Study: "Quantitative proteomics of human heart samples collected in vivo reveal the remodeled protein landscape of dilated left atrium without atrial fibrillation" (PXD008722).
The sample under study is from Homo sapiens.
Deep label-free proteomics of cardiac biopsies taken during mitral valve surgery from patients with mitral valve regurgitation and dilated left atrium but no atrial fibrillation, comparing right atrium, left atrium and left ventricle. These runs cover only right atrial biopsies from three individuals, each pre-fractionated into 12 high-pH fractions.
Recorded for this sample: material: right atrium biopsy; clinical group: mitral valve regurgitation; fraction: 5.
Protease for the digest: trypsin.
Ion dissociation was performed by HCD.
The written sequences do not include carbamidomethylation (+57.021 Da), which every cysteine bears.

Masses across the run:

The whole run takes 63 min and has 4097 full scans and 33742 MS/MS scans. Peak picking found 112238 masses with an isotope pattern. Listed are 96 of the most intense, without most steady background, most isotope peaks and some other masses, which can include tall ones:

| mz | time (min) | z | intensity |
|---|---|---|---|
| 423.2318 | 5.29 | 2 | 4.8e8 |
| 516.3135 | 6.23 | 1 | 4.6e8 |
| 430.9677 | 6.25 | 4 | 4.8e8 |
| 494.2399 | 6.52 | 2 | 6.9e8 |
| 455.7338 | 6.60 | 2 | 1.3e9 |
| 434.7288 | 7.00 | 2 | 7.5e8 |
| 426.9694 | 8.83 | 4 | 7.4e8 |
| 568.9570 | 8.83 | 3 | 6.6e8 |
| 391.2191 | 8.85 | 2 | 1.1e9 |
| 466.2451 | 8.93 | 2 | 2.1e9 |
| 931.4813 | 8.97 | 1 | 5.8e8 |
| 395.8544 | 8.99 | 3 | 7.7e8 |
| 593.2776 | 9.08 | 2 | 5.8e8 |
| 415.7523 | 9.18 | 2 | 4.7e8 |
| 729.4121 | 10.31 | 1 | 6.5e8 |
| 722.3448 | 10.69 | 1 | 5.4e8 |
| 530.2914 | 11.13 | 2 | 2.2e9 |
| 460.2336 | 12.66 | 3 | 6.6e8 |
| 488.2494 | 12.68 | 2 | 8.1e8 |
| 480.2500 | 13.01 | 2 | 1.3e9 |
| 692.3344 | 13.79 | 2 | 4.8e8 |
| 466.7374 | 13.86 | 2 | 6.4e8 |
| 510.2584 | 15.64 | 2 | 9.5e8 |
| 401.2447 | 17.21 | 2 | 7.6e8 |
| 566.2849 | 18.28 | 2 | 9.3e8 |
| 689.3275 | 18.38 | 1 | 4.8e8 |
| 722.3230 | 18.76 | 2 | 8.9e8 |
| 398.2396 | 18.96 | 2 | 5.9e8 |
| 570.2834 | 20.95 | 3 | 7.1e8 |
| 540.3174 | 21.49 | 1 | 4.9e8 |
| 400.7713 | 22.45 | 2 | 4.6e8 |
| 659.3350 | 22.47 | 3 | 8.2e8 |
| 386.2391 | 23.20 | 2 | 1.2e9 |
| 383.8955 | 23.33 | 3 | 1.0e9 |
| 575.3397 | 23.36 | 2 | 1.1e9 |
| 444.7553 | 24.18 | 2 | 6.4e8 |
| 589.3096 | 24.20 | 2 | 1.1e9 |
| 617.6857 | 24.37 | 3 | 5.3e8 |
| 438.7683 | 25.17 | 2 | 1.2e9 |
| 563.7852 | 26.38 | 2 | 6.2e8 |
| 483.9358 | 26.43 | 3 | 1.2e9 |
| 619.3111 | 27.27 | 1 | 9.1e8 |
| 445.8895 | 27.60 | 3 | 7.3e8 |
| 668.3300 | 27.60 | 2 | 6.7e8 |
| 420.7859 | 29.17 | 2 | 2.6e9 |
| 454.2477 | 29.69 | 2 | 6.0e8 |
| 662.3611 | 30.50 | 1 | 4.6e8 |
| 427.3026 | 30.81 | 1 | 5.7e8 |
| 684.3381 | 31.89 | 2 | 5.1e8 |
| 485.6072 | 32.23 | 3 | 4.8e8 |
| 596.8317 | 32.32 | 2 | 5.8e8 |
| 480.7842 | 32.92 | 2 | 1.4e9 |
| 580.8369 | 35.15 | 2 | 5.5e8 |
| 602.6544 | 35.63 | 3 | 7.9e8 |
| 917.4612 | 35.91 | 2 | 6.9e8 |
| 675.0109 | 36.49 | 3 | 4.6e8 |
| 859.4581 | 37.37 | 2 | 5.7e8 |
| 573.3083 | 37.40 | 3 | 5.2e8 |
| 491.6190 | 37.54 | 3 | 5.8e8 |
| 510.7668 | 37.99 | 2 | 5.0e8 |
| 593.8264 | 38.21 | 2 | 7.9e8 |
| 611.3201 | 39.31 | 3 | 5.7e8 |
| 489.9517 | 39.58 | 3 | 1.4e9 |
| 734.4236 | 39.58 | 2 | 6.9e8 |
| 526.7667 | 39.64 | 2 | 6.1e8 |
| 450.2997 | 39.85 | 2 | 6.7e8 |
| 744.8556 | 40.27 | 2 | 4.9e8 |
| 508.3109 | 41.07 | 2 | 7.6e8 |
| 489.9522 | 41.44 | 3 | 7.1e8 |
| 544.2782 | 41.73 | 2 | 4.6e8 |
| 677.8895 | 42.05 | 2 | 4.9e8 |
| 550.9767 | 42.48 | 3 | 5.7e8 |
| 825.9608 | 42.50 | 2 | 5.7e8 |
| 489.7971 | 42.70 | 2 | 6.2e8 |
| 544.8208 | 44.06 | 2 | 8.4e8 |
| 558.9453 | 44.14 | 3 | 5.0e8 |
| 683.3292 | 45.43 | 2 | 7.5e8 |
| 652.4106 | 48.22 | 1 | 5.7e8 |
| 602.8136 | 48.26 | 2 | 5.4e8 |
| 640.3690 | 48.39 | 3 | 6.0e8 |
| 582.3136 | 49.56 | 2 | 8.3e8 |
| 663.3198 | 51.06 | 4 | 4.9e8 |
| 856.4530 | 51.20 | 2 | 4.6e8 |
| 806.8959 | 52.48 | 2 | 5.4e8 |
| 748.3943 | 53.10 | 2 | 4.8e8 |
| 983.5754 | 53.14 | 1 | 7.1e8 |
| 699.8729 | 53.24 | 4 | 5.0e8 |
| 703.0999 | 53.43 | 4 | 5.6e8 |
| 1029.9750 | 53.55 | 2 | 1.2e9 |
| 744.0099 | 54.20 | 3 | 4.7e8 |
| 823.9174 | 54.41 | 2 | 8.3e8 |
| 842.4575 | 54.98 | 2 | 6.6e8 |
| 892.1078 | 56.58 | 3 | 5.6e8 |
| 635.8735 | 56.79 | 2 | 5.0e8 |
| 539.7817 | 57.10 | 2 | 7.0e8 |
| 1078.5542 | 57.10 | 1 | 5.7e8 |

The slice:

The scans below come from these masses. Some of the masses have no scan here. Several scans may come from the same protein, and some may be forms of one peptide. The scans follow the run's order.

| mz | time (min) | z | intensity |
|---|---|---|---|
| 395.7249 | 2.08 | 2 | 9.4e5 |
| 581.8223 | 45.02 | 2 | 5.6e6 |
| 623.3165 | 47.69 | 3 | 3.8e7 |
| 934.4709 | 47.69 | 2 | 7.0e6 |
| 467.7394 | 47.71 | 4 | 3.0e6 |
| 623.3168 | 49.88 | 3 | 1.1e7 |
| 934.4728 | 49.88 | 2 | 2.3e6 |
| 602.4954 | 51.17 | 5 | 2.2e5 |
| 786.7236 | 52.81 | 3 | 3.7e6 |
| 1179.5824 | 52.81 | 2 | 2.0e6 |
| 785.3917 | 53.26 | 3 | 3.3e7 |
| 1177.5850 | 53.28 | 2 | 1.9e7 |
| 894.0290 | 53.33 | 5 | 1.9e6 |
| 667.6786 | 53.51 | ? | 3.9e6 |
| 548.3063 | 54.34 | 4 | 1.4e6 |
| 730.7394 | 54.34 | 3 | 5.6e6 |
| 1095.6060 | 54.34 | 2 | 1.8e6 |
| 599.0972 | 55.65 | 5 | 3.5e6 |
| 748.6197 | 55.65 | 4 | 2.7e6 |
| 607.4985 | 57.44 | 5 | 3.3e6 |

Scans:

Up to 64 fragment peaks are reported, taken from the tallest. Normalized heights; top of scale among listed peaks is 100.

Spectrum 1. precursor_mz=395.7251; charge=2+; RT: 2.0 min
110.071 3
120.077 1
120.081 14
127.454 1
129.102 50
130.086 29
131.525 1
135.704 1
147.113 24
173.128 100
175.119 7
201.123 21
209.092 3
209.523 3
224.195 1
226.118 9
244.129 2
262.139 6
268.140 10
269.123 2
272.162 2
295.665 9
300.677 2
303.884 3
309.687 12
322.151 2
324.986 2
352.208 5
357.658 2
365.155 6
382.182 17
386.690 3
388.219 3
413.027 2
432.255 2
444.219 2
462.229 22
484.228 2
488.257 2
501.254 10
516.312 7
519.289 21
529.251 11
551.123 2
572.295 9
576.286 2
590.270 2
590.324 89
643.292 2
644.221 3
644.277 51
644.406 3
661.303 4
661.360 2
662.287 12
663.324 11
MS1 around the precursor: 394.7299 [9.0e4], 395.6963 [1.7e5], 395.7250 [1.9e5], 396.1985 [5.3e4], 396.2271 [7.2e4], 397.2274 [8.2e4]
Shortlist:
  SLASERK (fair)
From: Trans-2,3-enoyl-CoA reductase-like (TECRL, Q5HYJ1), if the peptide is right
Ions assigned: a2 = 173.13, y5 = 590.32, y1-H2O = 129.10, y1-NH3 = 130.09, y1 = 147.11, y4 = 519.29, b2 = 201.12, y5++ = 295.67, y6++ = 352.21, int(ASER) = 444.22, y3 = 432.26, b3 = 272.16

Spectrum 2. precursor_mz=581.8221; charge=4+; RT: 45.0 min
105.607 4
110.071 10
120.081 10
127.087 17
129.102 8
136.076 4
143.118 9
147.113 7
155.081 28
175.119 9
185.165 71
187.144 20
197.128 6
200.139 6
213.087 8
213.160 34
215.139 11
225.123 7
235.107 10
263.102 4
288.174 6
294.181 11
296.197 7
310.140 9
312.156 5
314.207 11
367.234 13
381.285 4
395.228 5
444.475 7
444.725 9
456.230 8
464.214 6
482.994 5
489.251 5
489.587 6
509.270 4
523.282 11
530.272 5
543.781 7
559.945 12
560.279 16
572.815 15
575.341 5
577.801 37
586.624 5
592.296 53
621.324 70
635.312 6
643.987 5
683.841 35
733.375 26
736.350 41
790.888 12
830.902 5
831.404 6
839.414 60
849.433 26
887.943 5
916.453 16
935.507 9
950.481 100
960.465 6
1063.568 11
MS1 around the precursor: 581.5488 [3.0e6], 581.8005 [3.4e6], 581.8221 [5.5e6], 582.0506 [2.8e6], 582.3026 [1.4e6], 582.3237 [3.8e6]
Shortlist: no confident match

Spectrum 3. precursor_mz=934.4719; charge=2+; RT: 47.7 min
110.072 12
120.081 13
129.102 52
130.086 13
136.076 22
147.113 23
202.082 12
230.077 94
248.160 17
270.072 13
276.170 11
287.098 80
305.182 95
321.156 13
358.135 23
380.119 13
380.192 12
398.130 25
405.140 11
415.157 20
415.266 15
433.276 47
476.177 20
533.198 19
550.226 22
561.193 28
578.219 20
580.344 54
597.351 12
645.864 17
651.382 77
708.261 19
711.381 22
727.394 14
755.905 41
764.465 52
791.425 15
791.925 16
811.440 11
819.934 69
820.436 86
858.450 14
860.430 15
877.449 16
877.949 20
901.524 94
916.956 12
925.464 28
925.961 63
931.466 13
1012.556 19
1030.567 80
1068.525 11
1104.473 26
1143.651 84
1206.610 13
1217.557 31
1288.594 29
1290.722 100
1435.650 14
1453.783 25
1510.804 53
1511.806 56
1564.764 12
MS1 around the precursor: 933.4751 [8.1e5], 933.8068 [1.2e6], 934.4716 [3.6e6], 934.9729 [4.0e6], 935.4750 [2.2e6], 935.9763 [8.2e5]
Shortlist:
  NN(deam)GAGYFLEHLAFKGTK (firm)
From: Cytochrome b-c1 complex subunit 1, mitochondrial (UQCRC1, P31930)
Ions assigned: y11 = 1290.72, y3 = 305.18, y8 = 901.52, b2 = 230.08, y15++ isotope = 820.44, y10 = 1143.65, y9 = 1030.57, b3 = 287.10, y6 = 651.38, y15++ = 819.93, precursor-NH3++ = 925.96, y13 isotope = 1511.81, y5 = 580.34, y13 = 1510.80, y7 = 764.47, y1-H2O = 129.10, y4 = 433.28, y13++ = 755.91, b11 = 1217.56, b12 = 1288.59, precursor-H2O++ = 925.46, b6-NH3 = 561.19, b10 = 1104.47, b5-NH3 = 398.13, y12 = 1453.78, y1 = 147.11, b4 = 358.14, Y immonium = 136.08, a6 = 550.23, b6 = 578.22, y16++ isotope = 877.95, b5 = 415.16, y9-H2O = 1012.56, b7-NH3 = 708.26, y11++ = 645.86, y2 = 248.16, y14++ isotope = 791.93, y16++ = 877.45, y14++ = 791.43, y4-H2O = 415.27, b13 = 1435.65, y12++ = 727.39, y1-NH3 = 130.09, b3-NH3 = 270.07, F immonium = 120.08, H immonium = 110.07, a2 = 202.08, int(LEH) = 380.19, int(FK) = 276.17

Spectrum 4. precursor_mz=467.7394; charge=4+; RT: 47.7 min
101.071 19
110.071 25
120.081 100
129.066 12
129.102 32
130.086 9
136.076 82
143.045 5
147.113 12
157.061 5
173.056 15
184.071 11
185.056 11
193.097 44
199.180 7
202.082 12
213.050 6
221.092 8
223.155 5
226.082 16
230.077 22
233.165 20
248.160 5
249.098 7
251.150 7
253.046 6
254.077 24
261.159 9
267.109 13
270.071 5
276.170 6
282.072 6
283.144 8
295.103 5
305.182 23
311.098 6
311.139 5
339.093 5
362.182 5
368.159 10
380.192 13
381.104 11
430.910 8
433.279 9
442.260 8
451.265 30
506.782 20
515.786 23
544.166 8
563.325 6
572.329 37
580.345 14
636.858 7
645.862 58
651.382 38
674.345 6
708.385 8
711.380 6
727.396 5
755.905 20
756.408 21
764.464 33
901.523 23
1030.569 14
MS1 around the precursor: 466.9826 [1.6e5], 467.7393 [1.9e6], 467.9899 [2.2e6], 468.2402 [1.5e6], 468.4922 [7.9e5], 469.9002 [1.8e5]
The same neutral mass as scan 3, at another charge and at about the same time. The peaks in common include that scan's y5, y6, y7, y8, y9, y11++, y12++ and y13++.
Shortlist:
  NN(deam)GAGYFLEHLAFKGTK (good)
  N(deam)NGAGYFLEHLAFKGTK (speculative)
The peaks do not settle the modification site.
From: Cytochrome b-c1 complex subunit 1, mitochondrial (UQCRC1, P31930)
Ions assigned (first sequence): F immonium = 120.08, Y immonium = 136.08, y11++ = 645.86, int(GY-CO) = 193.10, y6 = 651.38, y10++ = 572.33, y7 = 764.46, y1-H2O = 129.10, y8++ = 451.27, H immonium = 110.07, y3 = 305.18, y9++ = 515.79, y8 = 901.52, b2 = 230.08, y13++ isotope = 756.41, int(FL-CO) = 233.17, y13++ = 755.91, y9-H2O++ = 506.78, int(GA-CO) = 101.07, int(N(deam)G) = 173.06, y9 = 1030.57, y5 = 580.35, int(EH) = 267.11, int(LEH) = 380.19, a2 = 202.08, y1 = 147.11, int(GA) = 129.07, int(GYF) = 368.16, y4 = 433.28, int(FL) = 261.16, y1-NH3 = 130.09, y11+++ = 430.91, int(GY) = 221.09, y8-H2O++ = 442.26, int(YF-CO) = 283.14, int(EH-H2O) = 249.10, int(HL) = 251.15, y11-H2O++ = 636.86, b2-NH3 = 213.05, int(FK) = 276.17, b3-NH3 = 270.07, y12++ = 727.40, int(LEH-H2O) = 362.18, y2 = 248.16, int(HL-CO) = 223.16, int(YF) = 311.14

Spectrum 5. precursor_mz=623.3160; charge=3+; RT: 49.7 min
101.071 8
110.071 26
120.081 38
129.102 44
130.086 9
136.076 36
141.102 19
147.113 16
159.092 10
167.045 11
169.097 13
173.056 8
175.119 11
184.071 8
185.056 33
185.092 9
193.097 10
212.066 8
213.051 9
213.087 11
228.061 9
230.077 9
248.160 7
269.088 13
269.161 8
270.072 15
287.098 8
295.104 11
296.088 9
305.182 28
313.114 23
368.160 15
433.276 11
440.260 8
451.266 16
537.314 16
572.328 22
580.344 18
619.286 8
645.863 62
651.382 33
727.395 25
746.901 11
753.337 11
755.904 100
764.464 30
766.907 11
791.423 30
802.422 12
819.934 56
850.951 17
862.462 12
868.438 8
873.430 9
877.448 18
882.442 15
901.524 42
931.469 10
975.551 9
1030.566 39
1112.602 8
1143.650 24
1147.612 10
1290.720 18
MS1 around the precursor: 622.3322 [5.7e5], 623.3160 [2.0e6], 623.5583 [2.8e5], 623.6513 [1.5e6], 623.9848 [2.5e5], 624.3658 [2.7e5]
The same neutral mass as scan 4, at another charge, but 2 min later. Recurring here: scan 4's y7, y8, y8++, y9, y10++, y11++, y12++ and y13++.
Shortlist:
  NN(deam)GAGYFLEHLAFKGTK (firm)
From: Cytochrome b-c1 complex subunit 1, mitochondrial (UQCRC1, P31930)
Ions assigned: y13++ = 755.90, y11++ = 645.86, y15++ = 819.93, y1-H2O = 129.10, y8 = 901.52, y9 = 1030.57, F immonium = 120.08, Y immonium = 136.08, y6 = 651.38, y7 = 764.46, y14++ = 791.42, y3 = 305.18, H immonium = 110.07, y12++ = 727.40, y10 = 1143.65, y10++ = 572.33, y5 = 580.34, y16++ = 877.45, y11 = 1290.72, y1 = 147.11, y8++ = 451.27, b3-NH3 = 270.07, int(GYF) = 368.16, b3-H2O = 269.09, y13-H2O++ = 746.90, y4 = 433.28, b2 = 230.08, y1-NH3 = 130.09, b2-NH3 = 213.05, b2-H2O = 212.07, int(N(deam)G) = 173.06, y16-H2O++ = 868.44, b3 = 287.10, y2 = 248.16

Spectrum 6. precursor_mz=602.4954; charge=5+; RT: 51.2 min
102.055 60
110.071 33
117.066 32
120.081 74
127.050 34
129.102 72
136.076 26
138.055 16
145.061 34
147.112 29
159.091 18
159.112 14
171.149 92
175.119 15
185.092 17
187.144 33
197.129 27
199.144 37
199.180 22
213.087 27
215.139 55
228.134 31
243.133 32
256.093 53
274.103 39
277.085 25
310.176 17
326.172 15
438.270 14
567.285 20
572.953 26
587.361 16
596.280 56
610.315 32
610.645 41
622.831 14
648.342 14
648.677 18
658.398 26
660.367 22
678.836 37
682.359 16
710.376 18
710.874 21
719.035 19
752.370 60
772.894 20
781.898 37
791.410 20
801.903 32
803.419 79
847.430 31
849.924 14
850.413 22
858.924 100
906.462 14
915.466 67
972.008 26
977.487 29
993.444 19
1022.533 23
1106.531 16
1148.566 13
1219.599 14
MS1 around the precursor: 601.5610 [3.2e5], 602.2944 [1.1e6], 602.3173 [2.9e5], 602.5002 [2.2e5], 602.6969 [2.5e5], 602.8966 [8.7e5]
Shortlist:
  GSELETAM(ox)ETLINVFHAHSGKEGDKYK picked at isotope +1 (firm)
From: Protein S100-A1 (S100A1, P23297)
Ions assigned: y15++ = 858.92, F immonium = 120.08, y1-H2O = 129.10, y16++ = 915.47, y13++ = 752.37, E immonium = 102.06, int(TL) = 215.14, b3-H2O = 256.09, y16+++ = 610.65, b3 = 274.10, y12++ = 678.84, b2-H2O = 127.05, b2 = 145.06, int(TL-CO) = 187.14, H immonium = 110.07, y5 = 610.32, y14++ = 801.90, a2 = 117.07, int(EL) = 243.13, int(IN) = 228.13, y1 = 147.11, int(TL-H2O) = 197.13, y17++ = 972.01, Y immonium = 136.08, y15+++ = 572.95, int(M(ox)E) = 277.09, y18++ = 1022.53, y15-NH3++ = 850.41, y17+++ isotope = 648.68, y2 = 310.18, y15-H2O++ = 849.92, y3 = 438.27, y11 = 1219.60, y17+++ = 648.34, y8-H2O = 906.46, y10 = 1148.57

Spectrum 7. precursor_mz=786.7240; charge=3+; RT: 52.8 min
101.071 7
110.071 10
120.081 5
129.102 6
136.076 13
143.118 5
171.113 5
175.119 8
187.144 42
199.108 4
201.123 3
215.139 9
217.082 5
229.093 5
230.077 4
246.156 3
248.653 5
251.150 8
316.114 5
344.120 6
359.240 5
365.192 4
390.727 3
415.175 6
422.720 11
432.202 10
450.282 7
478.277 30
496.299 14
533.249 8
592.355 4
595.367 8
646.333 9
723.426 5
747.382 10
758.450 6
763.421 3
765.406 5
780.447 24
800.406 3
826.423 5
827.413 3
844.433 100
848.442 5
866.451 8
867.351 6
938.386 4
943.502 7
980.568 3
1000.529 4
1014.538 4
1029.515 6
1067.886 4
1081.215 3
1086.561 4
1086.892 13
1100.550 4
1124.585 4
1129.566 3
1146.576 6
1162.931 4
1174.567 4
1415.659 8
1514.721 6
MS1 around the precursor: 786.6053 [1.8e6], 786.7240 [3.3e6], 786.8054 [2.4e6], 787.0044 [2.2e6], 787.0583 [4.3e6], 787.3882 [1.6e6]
Shortlist:
  HLGGIPW(kyn)TYAEDAVPTLTPCR (good)
From: Cytochrome b-c1 complex subunit 1, mitochondrial (UQCRC1, P31930)
Ions assigned: y7 = 844.43, int(TL-CO) = 187.14, b5 = 478.28, Y immonium = 136.08, y7++ = 422.72, H immonium = 110.07, y6 = 747.38, y3 = 432.20, y5 = 646.33, int(TL) = 215.14, y1 = 175.12, b13 = 1415.66, y4 = 533.25, b2 = 251.15, b8 = 866.45, a5 = 450.28, y8 = 943.50, b9 = 1029.52, b14 = 1514.72, y3-NH3 = 415.18, b7 = 765.41, b8-H2O = 848.44, int(AED) = 316.11, int(LG-CO) = 143.12, y7-H2O = 826.42, int(LG) = 171.11, int(PT) = 199.11, b10 = 1100.55, y9 = 1014.54, b4 = 365.19, y7-NH3 = 827.41, y10 = 1129.57

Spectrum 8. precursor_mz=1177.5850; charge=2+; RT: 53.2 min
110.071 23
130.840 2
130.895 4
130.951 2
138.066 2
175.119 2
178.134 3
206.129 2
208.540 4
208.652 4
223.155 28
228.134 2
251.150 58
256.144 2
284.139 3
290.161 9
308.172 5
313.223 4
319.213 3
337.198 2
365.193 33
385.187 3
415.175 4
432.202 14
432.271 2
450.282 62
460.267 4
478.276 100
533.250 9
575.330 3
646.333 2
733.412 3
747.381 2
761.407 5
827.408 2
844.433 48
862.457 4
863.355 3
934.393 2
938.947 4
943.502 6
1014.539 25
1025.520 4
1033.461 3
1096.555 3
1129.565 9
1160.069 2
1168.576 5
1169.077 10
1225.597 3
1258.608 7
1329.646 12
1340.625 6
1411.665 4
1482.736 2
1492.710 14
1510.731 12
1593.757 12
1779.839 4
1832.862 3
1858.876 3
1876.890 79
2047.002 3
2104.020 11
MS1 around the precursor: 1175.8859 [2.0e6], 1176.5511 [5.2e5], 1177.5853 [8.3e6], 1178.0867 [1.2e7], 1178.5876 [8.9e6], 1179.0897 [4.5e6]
Compared with scan 7, this peptide measures about 3.99 Da lighter. Recurring here: that scan's y3, y4, y5, y6, y7, y8, y9 and y10. Shifted by that mass: that scan's b7 to 761.41, b8 to 862.46, b9 to 1025.52, b10 to 1096.56, b13 to 1411.67.
Shortlist:
  HLGGIPWTYAEDAVPTLTPCR (firm)
From: Cytochrome b-c1 complex subunit 1, mitochondrial (UQCRC1, P31930)
Ions assigned: b5 = 478.28, y16 = 1876.89, a5 = 450.28, b2 = 251.15, y7 = 844.43, b4 = 365.19, a2 = 223.16, y9 = 1014.54, H immonium = 110.07, y13 = 1492.71, y3 = 432.20, b14 = 1510.73, y12 = 1329.65, y14 = 1593.76, y19 = 2104.02, precursor-NH3++ = 1169.08, y10 = 1129.57, y4 = 533.25, b3-H2O = 290.16, y11 = 1258.61, b12 = 1340.63, y8 = 943.50, precursor-H2O++ = 1168.58, b7 = 761.41, b3 = 308.17, y3-NH3 = 415.18, y15 = 1779.84, b5-H2O = 460.27, b8 = 862.46, b13 = 1411.67, b9 = 1025.52, y16++ = 938.95, int(PW) = 284.14, y16-H2O = 1858.88, a7 = 733.41, b6 = 575.33, b10 = 1096.56, b11 = 1225.60, int(PWT) = 385.19, y18 = 2047.00, y1 = 175.12, y7-NH3 = 827.41, y5 = 646.33, y6 = 747.38, int(LGG) = 228.13, a14 = 1482.74, a4 = 337.20, int(PW-CO) = 256.14

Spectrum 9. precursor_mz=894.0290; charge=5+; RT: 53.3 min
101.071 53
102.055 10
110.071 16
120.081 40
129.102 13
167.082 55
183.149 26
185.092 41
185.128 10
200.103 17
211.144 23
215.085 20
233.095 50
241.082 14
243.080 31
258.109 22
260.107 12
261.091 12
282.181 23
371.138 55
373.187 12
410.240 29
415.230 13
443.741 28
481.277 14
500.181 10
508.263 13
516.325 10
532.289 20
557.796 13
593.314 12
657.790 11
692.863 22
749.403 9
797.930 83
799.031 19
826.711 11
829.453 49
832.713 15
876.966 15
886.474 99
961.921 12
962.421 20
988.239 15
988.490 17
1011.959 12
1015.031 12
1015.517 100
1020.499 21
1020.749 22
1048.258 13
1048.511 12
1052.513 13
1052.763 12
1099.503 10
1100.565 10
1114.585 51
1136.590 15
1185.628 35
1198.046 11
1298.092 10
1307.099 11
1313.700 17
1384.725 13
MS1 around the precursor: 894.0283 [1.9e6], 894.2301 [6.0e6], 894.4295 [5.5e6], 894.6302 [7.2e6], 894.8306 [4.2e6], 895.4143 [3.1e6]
Shortlist:
  EMQENDASM(ox)RDVVFNYLHATAFQGTPLAQAVEGPSENVRK (good)
From: Cytochrome b-c1 complex subunit 1, mitochondrial (UQCRC1, P31930)
Ions assigned: y9 = 1015.52, y8 = 886.47, y15++ = 797.93, b3-H2O = 371.14, int(PS-H2O) = 167.08, Q immonium = 101.07, y10 = 1114.59, a2 = 233.10, y7 = 829.45, int(PS) = 185.09, F immonium = 120.08, y11 = 1185.63, b2-H2O = 243.08, int(PLAQ) = 410.24, y8++ = 443.74, int(PL-CO) = 183.15, int(PLA) = 282.18, int(PL) = 211.14, int(QE) = 258.11, y13++ = 692.86, y15+++ = 532.29, int(AQ) = 200.10, H immonium = 110.07, y17++ = 876.97, int(PLAQA) = 481.28, y13 = 1384.73, y9++ = 508.26, y1-H2O = 129.10, y7++ = 415.23, y10++ = 557.80, b2 = 261.09, y11++ = 593.31, int(MQ) = 260.11, b4-H2O = 500.18, int(LA) = 185.13, y21++ = 1100.57, y4 = 516.33, a1 = 102.06, y14++ = 749.40

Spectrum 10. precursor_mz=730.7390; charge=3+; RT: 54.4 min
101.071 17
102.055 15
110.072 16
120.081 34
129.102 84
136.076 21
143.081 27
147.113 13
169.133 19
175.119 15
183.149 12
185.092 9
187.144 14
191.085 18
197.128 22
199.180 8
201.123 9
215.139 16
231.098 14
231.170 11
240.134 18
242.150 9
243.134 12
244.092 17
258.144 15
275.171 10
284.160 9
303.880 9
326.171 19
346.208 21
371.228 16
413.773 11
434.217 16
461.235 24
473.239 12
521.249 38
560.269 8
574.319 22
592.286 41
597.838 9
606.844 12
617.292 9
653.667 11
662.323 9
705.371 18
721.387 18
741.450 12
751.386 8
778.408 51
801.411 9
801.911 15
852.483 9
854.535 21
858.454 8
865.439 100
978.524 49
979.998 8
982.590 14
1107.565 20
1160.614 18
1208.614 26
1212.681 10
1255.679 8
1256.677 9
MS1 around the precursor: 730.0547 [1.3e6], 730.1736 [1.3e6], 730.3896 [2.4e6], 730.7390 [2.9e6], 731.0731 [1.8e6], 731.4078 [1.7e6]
Shortlist:
  KELKELLQTELSGFLDAQK (firm)
From: Protein S100-A1 (S100A1, P23297)
Ions assigned: y8 = 865.44, y1-H2O = 129.10, y7 = 778.41, y9 = 978.52, F immonium = 120.08, y11 = 1208.61, y4 = 461.24, y5 = 574.32, y3 = 346.21, b7 = 854.54, y10 = 1107.57, y6 = 721.39, b2-H2O = 240.13, Q immonium = 101.07, int(EL-CO) = 215.14, b3 = 371.23, E immonium = 102.06, b2 = 258.14, b8 = 982.59, int(TE) = 231.10, y1 = 147.11, b10++ = 606.84, b6 = 741.45, int(EL) = 243.13, y2 = 275.17, b10 = 1212.68, int(LQ) = 242.15, b10-H2O++ = 597.84, int(LS) = 201.12

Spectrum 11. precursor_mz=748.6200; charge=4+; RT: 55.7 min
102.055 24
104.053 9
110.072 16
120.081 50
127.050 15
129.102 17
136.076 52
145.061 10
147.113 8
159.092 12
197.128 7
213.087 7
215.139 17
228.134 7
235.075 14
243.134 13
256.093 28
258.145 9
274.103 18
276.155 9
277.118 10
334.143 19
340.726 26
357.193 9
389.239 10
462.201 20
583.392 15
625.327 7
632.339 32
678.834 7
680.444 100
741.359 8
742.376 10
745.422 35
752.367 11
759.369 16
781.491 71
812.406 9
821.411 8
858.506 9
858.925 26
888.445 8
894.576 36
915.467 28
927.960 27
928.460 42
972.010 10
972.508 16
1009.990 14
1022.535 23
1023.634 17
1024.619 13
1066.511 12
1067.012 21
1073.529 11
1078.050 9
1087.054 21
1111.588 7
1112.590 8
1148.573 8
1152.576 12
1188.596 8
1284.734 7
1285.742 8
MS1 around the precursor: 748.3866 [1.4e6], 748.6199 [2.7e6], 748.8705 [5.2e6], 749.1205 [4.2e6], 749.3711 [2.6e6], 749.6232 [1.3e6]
Shortlist:
  GSELETAMETLINVFHAHSGKEGDKYK (good)
From: Protein S100-A1 (S100A1, P23297)
Ions assigned: Y immonium = 136.08, F immonium = 120.08, b3-H2O = 256.09, y16++ = 915.47, y15++ = 858.93, E immonium = 102.06, y18++ = 1022.54, y19++ = 1087.05, b3 = 274.10, y1-H2O = 129.10, y17++ isotope = 972.51, H immonium = 110.07, b2-H2O = 127.05, y20++ = 1152.58, y13++ = 752.37, y17++ = 972.01, b2 = 145.06, M immonium = 104.05, y19-H2O++ = 1078.05, y1 = 147.11, y10 = 1148.57, y12++ = 678.83
Probable co-eluting peptide: GKQEAHFSLIHYAGTVDYNILGWLEK (4+), giving y2 = 276.16, y3 = 389.24, y5 = 632.34, y6 = 745.42, y7 = 858.51, b10 = 1111.59

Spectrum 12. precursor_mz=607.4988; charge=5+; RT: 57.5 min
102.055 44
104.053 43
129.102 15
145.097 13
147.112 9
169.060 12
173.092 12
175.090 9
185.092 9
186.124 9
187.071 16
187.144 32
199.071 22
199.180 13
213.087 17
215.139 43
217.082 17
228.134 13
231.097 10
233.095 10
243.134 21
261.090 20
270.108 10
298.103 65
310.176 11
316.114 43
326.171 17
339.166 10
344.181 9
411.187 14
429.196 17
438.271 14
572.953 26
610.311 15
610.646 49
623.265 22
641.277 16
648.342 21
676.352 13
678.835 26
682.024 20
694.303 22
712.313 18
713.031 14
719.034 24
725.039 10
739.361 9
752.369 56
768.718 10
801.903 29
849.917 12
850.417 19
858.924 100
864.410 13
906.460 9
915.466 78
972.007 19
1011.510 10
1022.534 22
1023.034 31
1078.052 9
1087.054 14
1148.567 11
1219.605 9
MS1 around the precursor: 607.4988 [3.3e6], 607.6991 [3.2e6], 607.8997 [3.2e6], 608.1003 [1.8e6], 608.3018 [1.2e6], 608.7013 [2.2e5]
Relative to scan 11, this peptide measures about 42.01 Da heavier. The peaks in common include that scan's y10, y12++, y13++, y15++, y16++, y17++, y18++ and y19++. Shifted by that mass: scan 11's b2 to 187.07, b3 to 316.11.
Shortlist:
  (ac)-GSELETAMETLINVFHAHSGKEGDKYK (firm)
From: Protein S100-A1 (S100A1, P23297)
Ions assigned: y15++ = 858.92, y16++ = 915.47, b3-H2O = 298.10, y13++ = 752.37, y16+++ = 610.65, E immonium = 102.06, b3 = 316.11, M immonium = 104.05, int(TL) = 215.14, int(TL-CO) = 187.14, y18++ isotope = 1023.03, y14++ = 801.90, y15+++ = 572.95, y12++ = 678.84, int(SE-H2O) = 199.07, y18++ = 1022.53, int(EL) = 243.13, y17+++ = 648.34, y18+++ = 682.02, int(ME) = 261.09, y17++ = 972.01, y15-H2O++ isotope = 850.42, b7-H2O = 712.31, b4 = 429.20, int(ET-H2O) = 213.09, int(LET-H2O) = 326.17, int(SE) = 217.08, b6-H2O = 641.28, b2 = 187.07, y1-H2O = 129.10, b4-H2O = 411.19, y19++ = 1087.05, y3 = 438.27, int(TA-CO) = 145.10, int(IN) = 228.13, int(TA) = 173.09, y15-H2O++ = 849.92, b2-H2O = 169.06, y10 = 1148.57, y2 = 310.18, int(ME-CO) = 233.10, y9 = 1011.51, y20+++ = 768.72, y19+++ = 725.04, int(ET) = 231.10, y19-H2O++ = 1078.05, y6 = 739.36, int(GK) = 186.12, int(LET) = 344.18, y11 = 1219.61, y1 = 147.11, y8-H2O = 906.46

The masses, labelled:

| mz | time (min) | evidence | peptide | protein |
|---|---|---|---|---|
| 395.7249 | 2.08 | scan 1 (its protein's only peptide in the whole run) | SLASERK (uncertain) | TECRL, if the peptide is right (rests on one peptide) |
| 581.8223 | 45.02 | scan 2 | unknown | - |
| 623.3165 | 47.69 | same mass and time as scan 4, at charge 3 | NN(deam)GAGYFLEHLAFKGTK (site uncertain) | UQCRC1 |
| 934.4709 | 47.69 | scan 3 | NN(deam)GAGYFLEHLAFKGTK | UQCRC1 |
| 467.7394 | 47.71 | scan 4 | NN(deam)GAGYFLEHLAFKGTK (site uncertain) | UQCRC1 |
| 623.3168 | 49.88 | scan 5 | NN(deam)GAGYFLEHLAFKGTK | UQCRC1 |
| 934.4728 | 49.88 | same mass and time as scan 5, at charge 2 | NN(deam)GAGYFLEHLAFKGTK | UQCRC1 |
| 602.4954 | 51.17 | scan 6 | GSELETAM(ox)ETLINVFHAHSGKEGDKYK picked at isotope +1 | S100A1 |
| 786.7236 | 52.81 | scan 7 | HLGGIPW(kyn)TYAEDAVPTLTPCR | UQCRC1 |
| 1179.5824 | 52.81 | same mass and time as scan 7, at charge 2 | HLGGIPW(kyn)TYAEDAVPTLTPCR | UQCRC1 |
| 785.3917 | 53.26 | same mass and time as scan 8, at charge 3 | HLGGIPWTYAEDAVPTLTPCR | UQCRC1 |
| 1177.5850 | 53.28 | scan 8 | HLGGIPWTYAEDAVPTLTPCR | UQCRC1 |
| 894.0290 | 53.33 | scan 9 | EMQENDASM(ox)RDVVFNYLHATAFQGTPLAQAVEGPSENVRK | UQCRC1 |
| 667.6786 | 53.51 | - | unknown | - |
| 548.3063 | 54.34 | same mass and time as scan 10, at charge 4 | KELKELLQTELSGFLDAQK | S100A1 |
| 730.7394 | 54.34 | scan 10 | KELKELLQTELSGFLDAQK | S100A1 |
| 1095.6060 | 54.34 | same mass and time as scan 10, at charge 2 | KELKELLQTELSGFLDAQK | S100A1 |
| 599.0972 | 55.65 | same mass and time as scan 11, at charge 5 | GSELETAMETLINVFHAHSGKEGDKYK | S100A1 |
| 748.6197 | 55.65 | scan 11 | GSELETAMETLINVFHAHSGKEGDKYK | S100A1 |
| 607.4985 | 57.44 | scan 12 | (ac)-GSELETAMETLINVFHAHSGKEGDKYK | S100A1 |

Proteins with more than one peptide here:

- Scans 3, 4, 5, 7, 8 and 9: 3 peptides of Cytochrome b-c1 complex subunit 1, mitochondrial (UQCRC1, P31930). These scans cover residues 86-102, 171-210 and 249-269 of its 480 residues.
- Scans 6, 10, 11 and 12: 2 peptides of Protein S100-A1 (S100A1, P23297). These scans cover residues 2-28 and 32-50 of its 94 residues.